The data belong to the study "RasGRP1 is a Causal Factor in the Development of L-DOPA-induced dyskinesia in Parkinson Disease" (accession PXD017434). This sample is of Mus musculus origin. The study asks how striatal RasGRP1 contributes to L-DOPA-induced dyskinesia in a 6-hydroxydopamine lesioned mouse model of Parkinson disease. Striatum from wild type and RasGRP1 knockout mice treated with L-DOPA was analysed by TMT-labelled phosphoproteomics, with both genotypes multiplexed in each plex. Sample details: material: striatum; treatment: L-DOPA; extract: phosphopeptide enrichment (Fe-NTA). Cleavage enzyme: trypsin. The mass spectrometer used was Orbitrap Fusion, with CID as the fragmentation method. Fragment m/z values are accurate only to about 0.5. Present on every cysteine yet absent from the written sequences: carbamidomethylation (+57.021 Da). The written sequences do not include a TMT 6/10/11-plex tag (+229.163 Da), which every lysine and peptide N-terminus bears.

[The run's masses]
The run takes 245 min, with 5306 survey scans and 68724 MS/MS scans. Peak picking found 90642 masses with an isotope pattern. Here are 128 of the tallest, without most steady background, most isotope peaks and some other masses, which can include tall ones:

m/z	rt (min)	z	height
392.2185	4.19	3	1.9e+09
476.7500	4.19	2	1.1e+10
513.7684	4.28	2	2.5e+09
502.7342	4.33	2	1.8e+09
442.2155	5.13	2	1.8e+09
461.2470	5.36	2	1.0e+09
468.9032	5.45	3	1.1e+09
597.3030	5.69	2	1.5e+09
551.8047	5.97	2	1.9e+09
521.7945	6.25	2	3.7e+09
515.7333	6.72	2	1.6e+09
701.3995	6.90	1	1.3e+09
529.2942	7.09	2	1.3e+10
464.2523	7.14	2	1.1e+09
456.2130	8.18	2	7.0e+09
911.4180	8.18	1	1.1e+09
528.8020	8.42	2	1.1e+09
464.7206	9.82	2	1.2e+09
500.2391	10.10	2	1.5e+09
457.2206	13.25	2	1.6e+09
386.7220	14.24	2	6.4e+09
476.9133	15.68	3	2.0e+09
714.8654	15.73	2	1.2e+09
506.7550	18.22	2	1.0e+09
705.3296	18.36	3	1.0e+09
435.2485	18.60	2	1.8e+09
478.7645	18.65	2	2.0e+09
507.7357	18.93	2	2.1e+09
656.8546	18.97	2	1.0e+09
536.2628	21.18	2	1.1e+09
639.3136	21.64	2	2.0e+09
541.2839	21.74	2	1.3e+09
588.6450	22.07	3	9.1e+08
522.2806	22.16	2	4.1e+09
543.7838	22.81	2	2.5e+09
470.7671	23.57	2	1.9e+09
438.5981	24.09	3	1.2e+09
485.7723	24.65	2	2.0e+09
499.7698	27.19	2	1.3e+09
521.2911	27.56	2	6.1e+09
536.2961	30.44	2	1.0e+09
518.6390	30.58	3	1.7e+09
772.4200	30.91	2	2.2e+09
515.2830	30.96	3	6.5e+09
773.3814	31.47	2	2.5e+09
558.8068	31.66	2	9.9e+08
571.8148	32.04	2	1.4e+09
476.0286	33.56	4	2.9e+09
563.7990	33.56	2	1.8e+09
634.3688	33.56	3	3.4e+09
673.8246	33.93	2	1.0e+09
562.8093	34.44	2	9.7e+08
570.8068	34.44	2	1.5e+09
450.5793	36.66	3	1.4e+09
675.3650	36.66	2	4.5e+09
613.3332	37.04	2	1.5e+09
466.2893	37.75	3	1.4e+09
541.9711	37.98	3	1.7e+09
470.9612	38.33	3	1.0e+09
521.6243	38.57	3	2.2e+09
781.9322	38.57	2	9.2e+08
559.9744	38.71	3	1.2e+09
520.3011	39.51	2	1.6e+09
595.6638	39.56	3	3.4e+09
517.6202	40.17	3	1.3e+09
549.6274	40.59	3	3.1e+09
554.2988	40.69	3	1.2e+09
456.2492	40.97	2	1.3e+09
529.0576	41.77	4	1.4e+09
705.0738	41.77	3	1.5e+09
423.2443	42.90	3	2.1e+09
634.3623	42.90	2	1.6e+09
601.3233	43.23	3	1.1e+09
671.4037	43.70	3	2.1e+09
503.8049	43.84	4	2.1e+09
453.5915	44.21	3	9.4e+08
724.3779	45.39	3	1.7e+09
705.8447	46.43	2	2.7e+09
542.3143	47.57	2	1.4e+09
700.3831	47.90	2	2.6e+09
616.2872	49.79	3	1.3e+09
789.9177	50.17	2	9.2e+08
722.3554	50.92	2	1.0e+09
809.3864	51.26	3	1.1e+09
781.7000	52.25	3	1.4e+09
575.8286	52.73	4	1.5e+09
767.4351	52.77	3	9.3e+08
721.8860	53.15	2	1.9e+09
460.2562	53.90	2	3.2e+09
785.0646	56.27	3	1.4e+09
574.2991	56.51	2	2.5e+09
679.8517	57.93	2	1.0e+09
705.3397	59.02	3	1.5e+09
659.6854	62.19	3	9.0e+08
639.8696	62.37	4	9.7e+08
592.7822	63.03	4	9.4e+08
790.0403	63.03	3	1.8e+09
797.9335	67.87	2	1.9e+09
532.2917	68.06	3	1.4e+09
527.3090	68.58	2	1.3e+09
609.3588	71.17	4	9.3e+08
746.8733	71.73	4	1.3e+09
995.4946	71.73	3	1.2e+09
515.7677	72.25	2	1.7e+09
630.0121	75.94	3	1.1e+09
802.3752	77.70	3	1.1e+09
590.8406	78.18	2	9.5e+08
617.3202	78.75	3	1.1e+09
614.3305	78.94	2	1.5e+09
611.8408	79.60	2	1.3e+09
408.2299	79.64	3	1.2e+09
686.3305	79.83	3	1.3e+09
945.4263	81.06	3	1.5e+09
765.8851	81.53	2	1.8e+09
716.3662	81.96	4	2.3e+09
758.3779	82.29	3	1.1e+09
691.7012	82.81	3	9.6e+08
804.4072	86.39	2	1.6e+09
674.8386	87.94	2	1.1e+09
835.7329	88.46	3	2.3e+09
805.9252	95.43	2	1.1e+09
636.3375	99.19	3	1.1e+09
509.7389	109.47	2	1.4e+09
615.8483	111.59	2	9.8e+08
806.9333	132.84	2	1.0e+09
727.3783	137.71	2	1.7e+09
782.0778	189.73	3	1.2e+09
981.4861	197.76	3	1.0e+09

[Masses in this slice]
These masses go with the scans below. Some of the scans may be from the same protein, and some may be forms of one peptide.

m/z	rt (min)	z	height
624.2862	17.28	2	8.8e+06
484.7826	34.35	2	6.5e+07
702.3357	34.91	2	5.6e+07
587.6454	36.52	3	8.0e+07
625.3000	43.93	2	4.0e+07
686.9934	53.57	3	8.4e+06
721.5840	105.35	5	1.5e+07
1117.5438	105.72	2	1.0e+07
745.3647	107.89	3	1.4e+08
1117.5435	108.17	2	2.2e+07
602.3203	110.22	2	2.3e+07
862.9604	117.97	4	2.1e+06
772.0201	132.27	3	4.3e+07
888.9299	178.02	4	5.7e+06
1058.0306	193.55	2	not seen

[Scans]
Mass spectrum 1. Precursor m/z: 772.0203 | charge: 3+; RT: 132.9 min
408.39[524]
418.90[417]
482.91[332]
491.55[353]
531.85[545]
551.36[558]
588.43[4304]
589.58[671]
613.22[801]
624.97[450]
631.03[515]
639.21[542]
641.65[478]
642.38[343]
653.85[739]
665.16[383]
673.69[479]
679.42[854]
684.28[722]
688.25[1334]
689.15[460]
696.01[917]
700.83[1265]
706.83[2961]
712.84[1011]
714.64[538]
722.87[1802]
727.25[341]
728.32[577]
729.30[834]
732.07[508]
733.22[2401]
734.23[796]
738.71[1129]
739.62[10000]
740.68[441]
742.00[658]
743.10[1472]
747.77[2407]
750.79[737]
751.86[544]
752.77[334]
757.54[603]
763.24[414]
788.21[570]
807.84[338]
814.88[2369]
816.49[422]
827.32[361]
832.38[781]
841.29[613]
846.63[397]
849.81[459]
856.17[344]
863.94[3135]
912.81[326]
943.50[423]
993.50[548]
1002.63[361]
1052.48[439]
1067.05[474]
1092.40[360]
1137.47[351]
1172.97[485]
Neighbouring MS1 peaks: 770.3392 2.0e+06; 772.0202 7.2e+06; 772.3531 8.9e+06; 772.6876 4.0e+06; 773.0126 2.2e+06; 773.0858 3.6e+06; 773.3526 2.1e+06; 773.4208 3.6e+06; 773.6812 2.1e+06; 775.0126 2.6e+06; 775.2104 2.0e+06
Marked peaks:
588.43,y5
589.58,y5 isotope
642.38,b5-H3PO4
653.85,b10++
688.25,b11-H3PO4++
696.01,y11++
739.62,prec-H3PO4+++
814.88,b13-H3PO4++
863.94,b13++
1137.47,y9
Assignment: SGQAS(ph)PSRPES(ph)PRPPFDL
How sure: moderate
Alternatives: S(ph)GQASPSRPES(ph)PRPPFDL, very weak
Source protein: Isoform 4 of Dynamin-1 (Dnm1, P39053-4) (or a close relative)

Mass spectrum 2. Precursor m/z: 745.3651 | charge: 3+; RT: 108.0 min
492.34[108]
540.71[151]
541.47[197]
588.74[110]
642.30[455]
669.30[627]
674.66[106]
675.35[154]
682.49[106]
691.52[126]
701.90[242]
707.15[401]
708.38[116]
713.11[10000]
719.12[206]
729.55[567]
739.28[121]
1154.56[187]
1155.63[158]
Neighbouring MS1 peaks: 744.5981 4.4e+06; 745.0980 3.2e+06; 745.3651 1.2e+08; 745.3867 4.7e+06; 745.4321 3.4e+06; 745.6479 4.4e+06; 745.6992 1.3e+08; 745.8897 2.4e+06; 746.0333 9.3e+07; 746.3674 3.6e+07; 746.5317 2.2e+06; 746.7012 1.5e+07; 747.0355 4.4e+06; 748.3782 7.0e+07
Marked peaks:
642.30,b5-H3PO4
669.30,b17-H3PO4+++
701.90,b17+++
713.11,prec-H3PO4+++
1154.56,y10
1155.63,y10 isotope
Assignment: SGQAS(ph)PSRPESPRPPFDL
How sure: very weak
Alternatives: SGQASPS(ph)RPESPRPPFDL, very weak; S(ph)GQASPSRPESPRPPFDL, very weak
Source protein: Isoform 4 of Dynamin-1 (Dnm1, P39053-4) (or a close relative), if the peptide is right

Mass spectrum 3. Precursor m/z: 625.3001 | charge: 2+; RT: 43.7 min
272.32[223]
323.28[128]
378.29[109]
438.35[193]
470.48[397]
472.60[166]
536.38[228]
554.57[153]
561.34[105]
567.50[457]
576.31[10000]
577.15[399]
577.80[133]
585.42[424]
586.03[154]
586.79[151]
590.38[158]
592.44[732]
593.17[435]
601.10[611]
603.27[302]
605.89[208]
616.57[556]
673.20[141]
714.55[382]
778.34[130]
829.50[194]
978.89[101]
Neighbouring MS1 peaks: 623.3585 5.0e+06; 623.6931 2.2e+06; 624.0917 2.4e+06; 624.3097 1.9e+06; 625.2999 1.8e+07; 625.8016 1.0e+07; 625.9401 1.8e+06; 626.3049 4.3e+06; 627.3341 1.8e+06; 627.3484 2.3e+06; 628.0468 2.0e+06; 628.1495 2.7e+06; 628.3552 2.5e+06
Marked peaks: none made
Assignment: no peptide assigned

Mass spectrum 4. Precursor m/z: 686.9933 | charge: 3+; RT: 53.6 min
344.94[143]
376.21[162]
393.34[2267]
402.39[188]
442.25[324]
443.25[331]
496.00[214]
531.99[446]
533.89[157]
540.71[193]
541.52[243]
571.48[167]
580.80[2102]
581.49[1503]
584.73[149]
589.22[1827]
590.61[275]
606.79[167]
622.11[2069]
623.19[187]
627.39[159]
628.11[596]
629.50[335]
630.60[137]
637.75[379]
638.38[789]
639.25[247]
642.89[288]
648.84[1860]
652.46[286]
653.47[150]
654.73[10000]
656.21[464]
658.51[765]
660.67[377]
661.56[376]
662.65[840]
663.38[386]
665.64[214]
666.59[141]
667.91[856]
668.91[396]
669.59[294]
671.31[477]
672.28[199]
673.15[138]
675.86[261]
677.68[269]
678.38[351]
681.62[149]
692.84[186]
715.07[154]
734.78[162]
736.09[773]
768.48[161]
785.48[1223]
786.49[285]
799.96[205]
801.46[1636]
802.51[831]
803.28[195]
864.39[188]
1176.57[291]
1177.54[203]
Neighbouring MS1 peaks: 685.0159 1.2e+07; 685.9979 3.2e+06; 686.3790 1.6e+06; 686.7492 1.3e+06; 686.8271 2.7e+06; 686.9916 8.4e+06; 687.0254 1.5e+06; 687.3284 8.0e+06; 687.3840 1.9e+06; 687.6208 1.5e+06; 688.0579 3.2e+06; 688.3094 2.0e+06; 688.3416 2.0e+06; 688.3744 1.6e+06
Marked peaks:
393.34,b3-H3PO4++
580.80,b6-H3PO4++
589.22,y6
629.50,b7-H3PO4++
654.73,prec-H3PO4+++
678.38,b7++
736.09,b8++
785.48,b3-H3PO4
786.49,b3-H3PO4 isotope
799.96,b9++
801.46,y8
802.51,y8 isotope
1176.57,y11
1177.54,y11 isotope
Assignment: KES(ph)PPT(ph)PDQGAASR
How sure: very strong
Source protein: Serine/threonine-protein kinase PAK 5 (Pak5, Q8C015)

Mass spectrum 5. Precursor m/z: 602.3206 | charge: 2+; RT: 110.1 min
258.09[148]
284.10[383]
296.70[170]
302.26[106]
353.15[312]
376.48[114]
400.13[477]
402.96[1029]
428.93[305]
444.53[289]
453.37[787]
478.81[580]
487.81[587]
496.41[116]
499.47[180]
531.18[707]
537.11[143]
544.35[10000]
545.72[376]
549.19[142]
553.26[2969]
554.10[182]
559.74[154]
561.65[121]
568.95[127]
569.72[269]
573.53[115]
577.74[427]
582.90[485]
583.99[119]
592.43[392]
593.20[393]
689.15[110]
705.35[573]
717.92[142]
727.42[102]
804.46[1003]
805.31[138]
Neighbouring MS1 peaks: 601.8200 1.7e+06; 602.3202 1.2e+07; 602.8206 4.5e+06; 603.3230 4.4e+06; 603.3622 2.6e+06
Marked peaks:
400.13,y3
402.96,b6++
487.81,b8-H3PO4++
553.26,prec-H3PO4++
592.43,b4
593.20,prec-H2O++
705.35,b5
804.46,b6
805.31,b6 isotope
Assignment: GPAHLVTS(ph)L
How sure: moderate
Alternatives: GPAHLVT(ph)SL, very weak
Source protein: Adhesion G protein-coupled receptor L3 (Adgrl3, Q80TS3)

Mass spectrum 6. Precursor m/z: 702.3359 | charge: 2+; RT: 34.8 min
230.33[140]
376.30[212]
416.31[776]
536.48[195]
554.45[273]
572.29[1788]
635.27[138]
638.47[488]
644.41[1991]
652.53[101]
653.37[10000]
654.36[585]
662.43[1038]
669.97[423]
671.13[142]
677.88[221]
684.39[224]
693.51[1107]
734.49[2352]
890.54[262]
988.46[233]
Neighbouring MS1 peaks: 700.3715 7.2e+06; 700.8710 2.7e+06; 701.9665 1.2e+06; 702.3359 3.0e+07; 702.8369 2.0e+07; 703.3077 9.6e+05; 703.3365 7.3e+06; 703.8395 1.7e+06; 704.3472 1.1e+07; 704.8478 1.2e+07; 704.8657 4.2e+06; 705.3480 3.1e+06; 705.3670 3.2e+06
Marked peaks:
376.30,y1
416.31,b2
536.48,y2
572.29,b4-H3PO4
653.37,prec-H3PO4++
693.51,prec-H2O++
734.49,y4
890.54,y6-H3PO4
988.46,y6
Assignment: ADSS(ph)PTCK
How sure: moderate
Alternatives: ADS(ph)SPTCK, very weak
Source protein: FXYD domain-containing ion transport regulator (Fxyd7, Q6P8R9)

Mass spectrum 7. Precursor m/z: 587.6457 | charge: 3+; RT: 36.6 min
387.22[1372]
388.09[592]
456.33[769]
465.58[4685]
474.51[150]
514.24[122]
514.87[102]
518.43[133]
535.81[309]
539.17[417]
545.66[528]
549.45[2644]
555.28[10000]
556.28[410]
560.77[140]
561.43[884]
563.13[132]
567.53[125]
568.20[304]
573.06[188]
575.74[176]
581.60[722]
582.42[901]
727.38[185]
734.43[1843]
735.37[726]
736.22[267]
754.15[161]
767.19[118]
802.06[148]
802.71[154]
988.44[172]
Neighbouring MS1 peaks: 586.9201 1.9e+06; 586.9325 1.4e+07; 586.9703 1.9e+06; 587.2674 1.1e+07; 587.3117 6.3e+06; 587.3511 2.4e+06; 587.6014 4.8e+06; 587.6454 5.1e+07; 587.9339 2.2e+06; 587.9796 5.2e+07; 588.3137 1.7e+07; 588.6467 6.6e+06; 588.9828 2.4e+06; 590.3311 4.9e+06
Marked peaks:
387.22,b3++
465.58,b5-H3PO4++
539.17,y8-H3PO4++
555.28,prec-H3PO4+++
581.60,prec-H2O+++
734.43,y4
735.37,y4 isotope
988.44,y6
Assignment: KADSS(ph)PTCK
How sure: moderate
Alternatives: KADS(ph)SPTCK, very weak
Source protein: FXYD domain-containing ion transport regulator (Fxyd7, Q6P8R9)

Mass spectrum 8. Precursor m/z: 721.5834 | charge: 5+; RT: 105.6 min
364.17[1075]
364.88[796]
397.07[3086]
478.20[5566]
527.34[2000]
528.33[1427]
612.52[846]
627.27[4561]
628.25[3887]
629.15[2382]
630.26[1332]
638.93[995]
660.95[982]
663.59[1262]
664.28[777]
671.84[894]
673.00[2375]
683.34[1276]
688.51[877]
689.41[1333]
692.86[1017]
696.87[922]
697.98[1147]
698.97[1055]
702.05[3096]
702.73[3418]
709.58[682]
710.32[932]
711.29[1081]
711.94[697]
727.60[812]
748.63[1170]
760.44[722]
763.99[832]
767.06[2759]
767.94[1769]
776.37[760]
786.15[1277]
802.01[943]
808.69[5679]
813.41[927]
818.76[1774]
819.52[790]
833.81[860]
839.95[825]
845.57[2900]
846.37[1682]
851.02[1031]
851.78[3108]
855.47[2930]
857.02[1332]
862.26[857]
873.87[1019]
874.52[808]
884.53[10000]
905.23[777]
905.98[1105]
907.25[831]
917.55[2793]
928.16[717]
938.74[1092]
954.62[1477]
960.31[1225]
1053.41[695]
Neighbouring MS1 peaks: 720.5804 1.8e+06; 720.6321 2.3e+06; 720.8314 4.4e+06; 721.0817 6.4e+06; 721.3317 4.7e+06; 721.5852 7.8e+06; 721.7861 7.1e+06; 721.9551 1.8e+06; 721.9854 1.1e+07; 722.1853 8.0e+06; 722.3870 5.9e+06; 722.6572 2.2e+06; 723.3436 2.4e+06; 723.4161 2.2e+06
Marked peaks:
397.07,y4++
660.95,y8++
702.05,prec-H3PO4^5
727.60,b5
767.06,y10++
808.69,y15+++
855.47,b6
884.53,y17+++ or y18-H3PO4+++
954.62,b7
1053.41,b8
Assignment: VPSDVQVVQYQELKPDHSHS(ph)PYKR
How sure: moderate
Alternatives: VPSDVQVVQYQELKPDHS(ph)HSPYKR, very weak
Source protein: Multiple C2 and transmembrane domain-containing protein 1 (Mctp1, E9PV86)

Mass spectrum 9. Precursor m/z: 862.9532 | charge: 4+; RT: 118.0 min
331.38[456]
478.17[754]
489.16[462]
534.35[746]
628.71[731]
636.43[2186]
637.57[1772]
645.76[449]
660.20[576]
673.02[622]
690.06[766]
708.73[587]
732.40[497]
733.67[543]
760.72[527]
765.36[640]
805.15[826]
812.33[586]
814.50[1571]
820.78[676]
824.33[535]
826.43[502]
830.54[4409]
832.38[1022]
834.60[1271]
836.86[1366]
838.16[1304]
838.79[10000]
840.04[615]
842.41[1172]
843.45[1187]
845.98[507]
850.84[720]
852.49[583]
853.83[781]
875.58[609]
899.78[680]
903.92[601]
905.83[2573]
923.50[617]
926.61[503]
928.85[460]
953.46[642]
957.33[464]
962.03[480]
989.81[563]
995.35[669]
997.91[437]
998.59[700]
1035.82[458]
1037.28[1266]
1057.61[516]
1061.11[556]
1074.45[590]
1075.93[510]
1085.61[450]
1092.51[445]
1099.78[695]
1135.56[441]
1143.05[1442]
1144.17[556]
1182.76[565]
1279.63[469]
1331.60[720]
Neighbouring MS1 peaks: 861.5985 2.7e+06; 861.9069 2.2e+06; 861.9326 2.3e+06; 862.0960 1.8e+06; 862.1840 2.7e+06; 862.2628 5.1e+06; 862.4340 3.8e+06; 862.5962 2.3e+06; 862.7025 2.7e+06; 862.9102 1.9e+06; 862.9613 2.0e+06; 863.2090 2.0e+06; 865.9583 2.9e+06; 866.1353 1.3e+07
Marked peaks: none made
Assignment: unknown

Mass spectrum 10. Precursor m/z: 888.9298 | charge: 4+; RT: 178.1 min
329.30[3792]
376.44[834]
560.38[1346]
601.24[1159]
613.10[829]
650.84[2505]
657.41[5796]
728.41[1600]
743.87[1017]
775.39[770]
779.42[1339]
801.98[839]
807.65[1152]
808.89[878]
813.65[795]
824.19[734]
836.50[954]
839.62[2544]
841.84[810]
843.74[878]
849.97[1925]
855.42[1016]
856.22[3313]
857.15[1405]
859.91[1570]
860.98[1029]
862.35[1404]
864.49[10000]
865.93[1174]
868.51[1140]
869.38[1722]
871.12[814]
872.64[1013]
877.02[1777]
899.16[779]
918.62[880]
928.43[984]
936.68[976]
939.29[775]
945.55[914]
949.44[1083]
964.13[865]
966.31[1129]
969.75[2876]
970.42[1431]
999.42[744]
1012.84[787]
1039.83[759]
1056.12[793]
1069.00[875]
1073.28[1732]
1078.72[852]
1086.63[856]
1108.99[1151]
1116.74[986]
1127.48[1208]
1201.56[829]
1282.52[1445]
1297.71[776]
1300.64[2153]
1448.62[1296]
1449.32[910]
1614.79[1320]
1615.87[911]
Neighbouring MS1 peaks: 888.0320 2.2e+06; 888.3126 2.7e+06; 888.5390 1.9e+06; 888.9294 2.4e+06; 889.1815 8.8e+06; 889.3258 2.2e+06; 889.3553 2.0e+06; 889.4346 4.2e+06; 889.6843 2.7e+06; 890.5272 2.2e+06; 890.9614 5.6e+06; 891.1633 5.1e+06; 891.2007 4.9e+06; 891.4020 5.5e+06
Marked peaks:
329.30,y4++
560.38,y3
650.84,b10++
657.41,y4
728.41,y5
743.87,b12++
813.65,b5
856.22,b14++
864.49,prec-H3PO4++++
872.64,y16-H3PO4++
928.43,y7 or b6
949.44,b16++
970.42,y17++
999.42,b17++
1086.63,b8
1108.99,b19++
1127.48,y20++ or y21-H3PO4++
1201.56,b9
1300.64,b10
1448.62,b26++ or b27-H3PO4++
1614.79,b13
1615.87,b13 isotope
Assignment: LIDLEDSADVGEQPGEVGYSGS(ph)PAEAPPSK
How sure: moderate
Alternatives: LIDLEDSADVGEQPGEVGYS(ph)GSPAEAPPSK, very weak
Source protein: RalBP1-associated Eps domain-containing protein 1 (Reps1, O54916)

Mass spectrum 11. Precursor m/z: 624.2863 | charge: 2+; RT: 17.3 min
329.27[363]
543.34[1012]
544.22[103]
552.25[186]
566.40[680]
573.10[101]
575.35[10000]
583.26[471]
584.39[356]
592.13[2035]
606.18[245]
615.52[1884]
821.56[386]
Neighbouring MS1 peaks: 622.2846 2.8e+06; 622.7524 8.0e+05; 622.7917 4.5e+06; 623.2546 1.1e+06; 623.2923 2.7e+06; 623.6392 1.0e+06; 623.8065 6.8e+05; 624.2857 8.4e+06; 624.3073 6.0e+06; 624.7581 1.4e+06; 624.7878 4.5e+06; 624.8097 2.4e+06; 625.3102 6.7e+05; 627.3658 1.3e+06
Marked peaks: none made
Assignment: unknown

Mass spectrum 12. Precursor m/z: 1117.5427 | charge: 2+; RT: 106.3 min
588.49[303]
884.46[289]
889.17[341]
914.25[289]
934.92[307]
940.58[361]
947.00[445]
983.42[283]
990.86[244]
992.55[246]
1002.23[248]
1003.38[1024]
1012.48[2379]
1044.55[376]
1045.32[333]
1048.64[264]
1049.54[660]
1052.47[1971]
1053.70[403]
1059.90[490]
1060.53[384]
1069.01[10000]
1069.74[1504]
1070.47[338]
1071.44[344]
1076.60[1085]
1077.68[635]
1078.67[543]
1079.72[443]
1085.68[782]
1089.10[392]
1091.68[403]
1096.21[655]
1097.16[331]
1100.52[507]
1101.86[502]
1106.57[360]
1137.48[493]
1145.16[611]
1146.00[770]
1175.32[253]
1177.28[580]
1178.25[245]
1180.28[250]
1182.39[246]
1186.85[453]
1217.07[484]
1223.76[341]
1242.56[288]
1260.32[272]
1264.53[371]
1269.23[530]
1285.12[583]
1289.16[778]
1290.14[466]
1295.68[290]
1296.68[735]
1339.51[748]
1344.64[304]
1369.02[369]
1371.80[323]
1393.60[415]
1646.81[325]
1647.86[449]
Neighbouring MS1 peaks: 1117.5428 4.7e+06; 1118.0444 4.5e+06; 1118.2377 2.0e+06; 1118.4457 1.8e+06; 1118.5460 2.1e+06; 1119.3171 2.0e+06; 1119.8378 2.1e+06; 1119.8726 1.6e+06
Marked peaks:
588.49,y5
983.42,b8-NH3
1003.38,b17-H3PO4++
1052.47,b17++
1069.01,prec-H3PO4++
1069.74,a9
1137.48,y9
1295.68,b11-H3PO4
1393.60,b11
1646.81,b13
Assignment: SGQASPSRPES(ph)PRPPFDL
How sure: very weak
Alternatives: SGQAS(ph)PSRPESPRPPFDL, very weak
Source protein: Isoform 4 of Dynamin-1 (Dnm1, P39053-4) (or a close relative), if the peptide is right

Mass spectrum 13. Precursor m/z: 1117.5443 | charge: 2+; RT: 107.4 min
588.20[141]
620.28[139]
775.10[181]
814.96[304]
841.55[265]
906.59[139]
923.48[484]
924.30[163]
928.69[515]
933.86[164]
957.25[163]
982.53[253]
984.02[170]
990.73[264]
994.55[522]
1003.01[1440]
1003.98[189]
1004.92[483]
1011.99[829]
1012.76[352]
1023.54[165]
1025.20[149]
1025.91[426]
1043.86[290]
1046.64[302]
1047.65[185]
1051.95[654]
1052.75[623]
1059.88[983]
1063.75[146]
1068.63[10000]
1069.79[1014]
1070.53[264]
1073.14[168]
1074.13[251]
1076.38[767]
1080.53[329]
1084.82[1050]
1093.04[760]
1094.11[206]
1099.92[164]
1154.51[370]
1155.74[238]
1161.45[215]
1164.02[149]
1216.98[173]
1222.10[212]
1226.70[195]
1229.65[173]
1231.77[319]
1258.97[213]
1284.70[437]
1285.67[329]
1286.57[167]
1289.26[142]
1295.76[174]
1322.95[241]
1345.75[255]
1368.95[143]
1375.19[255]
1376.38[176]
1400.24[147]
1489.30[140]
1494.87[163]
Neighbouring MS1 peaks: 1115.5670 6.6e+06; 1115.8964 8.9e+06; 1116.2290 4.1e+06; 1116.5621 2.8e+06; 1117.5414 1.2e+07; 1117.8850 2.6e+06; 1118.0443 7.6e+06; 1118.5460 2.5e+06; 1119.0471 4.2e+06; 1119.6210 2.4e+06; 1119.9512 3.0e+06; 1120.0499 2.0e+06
Marked peaks:
841.55,y7
928.69,y8
982.53,b8-H3PO4
1003.01,b17-H3PO4++
1068.63,prec-H3PO4++
1080.53,b8
1154.51,y10
1295.76,b11-H3PO4
Assignment: SGQAS(ph)PSRPESPRPPFDL
How sure: moderate
Alternatives: S(ph)GQASPSRPESPRPPFDL, very weak; SGQASPS(ph)RPESPRPPFDL, very weak
Source protein: Isoform 4 of Dynamin-1 (Dnm1, P39053-4) (or a close relative)

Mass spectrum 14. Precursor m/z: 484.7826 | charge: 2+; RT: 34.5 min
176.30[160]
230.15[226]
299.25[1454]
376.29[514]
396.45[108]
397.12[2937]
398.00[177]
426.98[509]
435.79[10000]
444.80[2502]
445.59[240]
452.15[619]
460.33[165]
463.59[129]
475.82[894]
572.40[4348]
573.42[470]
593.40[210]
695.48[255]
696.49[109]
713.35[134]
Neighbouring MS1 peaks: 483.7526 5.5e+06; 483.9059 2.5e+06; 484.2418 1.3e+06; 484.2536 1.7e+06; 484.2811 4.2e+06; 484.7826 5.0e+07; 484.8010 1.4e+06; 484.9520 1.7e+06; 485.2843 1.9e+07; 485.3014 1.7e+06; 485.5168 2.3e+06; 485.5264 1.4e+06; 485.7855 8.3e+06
Marked peaks: none made
Assignment: no confident match

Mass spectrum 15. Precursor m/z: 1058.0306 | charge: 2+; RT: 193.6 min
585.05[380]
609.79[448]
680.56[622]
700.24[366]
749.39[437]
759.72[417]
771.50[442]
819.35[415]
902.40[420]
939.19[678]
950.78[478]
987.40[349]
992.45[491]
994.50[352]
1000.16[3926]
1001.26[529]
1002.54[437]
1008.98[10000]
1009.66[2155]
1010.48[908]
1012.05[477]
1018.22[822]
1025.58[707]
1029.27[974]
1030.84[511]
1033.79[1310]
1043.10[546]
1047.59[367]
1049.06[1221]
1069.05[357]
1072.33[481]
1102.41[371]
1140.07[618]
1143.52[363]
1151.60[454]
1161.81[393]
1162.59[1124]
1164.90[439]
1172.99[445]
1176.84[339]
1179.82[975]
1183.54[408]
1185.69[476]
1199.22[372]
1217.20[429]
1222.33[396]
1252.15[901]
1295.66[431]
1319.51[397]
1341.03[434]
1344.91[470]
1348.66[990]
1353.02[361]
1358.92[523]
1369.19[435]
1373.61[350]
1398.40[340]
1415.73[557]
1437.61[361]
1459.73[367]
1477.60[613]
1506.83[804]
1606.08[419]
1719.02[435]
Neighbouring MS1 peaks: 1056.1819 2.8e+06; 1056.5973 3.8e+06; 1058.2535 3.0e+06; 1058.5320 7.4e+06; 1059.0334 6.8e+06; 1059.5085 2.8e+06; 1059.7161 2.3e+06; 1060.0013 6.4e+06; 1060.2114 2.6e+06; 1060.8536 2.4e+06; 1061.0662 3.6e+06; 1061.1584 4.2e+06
Marked peaks:
749.39,b5-H2O
771.50,y7
902.40,y8
1008.98,prec-H3PO4++
1049.06,prec-H2O++
1348.66,y11
1415.73,b10
1506.83,y13
1719.02,y15
Assignment: S(ph)LVGTPYWMAPEVISR
How sure: strong
Source protein: Serine/threonine-protein kinase PAK 5 (Pak5, Q8C015) (or a close relative)

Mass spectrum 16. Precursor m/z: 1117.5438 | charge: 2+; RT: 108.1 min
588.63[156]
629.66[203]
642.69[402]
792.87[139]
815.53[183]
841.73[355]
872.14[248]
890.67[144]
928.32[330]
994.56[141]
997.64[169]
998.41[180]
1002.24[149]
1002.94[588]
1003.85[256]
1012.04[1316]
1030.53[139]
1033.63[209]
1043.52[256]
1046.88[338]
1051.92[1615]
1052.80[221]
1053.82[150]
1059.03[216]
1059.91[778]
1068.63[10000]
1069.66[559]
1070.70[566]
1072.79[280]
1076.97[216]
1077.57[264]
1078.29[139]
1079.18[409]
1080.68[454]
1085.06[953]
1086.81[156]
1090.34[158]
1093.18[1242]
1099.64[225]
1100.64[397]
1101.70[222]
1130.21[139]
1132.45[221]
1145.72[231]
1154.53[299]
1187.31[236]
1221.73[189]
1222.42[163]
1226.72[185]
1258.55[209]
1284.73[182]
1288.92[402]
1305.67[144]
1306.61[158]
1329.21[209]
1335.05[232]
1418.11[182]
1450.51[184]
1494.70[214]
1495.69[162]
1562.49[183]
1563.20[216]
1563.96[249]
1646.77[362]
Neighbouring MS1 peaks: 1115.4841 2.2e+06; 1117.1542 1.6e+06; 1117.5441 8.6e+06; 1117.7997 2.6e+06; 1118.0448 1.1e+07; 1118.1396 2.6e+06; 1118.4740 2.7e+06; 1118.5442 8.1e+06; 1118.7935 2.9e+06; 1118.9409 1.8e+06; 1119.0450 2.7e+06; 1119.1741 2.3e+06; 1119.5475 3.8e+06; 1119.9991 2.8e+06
Marked peaks:
872.14,b15-H3PO4++
928.32,y8
1051.92,b17++
1068.63,prec-H3PO4++
1080.68,b8
1154.53,y10
1494.70,y13
1495.69,y13 isotope
1563.96,y14-H3PO4
1646.77,b13
Assignment: SGQAS(ph)PSRPESPRPPFDL
How sure: strong
Alternatives: S(ph)GQASPSRPESPRPPFDL, very weak
Source protein: Isoform 4 of Dynamin-1 (Dnm1, P39053-4) (or a close relative)

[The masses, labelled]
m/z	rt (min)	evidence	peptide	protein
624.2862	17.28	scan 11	unknown	-
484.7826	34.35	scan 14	unknown	-
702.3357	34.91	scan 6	ADSS(ph)PTCK (site uncertain)	Fxyd7
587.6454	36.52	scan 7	KADSS(ph)PTCK (site uncertain)	Fxyd7
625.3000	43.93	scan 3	unknown	-
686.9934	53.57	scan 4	KES(ph)PPT(ph)PDQGAASR	Pak5
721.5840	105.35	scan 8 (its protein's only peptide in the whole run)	VPSDVQVVQYQELKPDHSHS(ph)PYKR (site uncertain)	Mctp1 (rests on one peptide)
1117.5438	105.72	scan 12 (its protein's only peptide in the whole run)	SGQASPSRPES(ph)PRPPFDL (only a guess)	Dnm1 (or a close relative), if the peptide is right (rests on one peptide)
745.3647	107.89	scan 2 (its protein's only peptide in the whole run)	SGQAS(ph)PSRPESPRPPFDL (only a guess)	Dnm1 (or a close relative), if the peptide is right (rests on one peptide)
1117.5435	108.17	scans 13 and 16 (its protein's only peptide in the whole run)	SGQAS(ph)PSRPESPRPPFDL (site uncertain)	Dnm1 (or a close relative) (rests on one peptide)
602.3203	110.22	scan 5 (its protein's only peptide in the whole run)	GPAHLVTS(ph)L (site uncertain)	Adgrl3 (rests on one peptide)
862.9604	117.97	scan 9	unknown	-
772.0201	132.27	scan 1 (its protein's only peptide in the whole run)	SGQAS(ph)PSRPES(ph)PRPPFDL (site uncertain)	Dnm1 (or a close relative) (rests on one peptide)
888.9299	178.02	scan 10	LIDLEDSADVGEQPGEVGYSGS(ph)PAEAPPSK (site uncertain)	Reps1
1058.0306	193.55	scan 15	S(ph)LVGTPYWMAPEVISR	Pak5 (or a close relative)

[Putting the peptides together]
- Scans 4 and 15: 2 peptides of Serine/threonine-protein kinase PAK 5 (Pak5, Q8C015). These scans cover residues 102-115 and 602-617 of its 719 residues. 1 of the peptides could also come from a close relative.
- Scans 6 and 7: 2 peptides of FXYD domain-containing ion transport regulator (Fxyd7, Q6P8R9). These scans cover residues 53-61 of its 142 residues.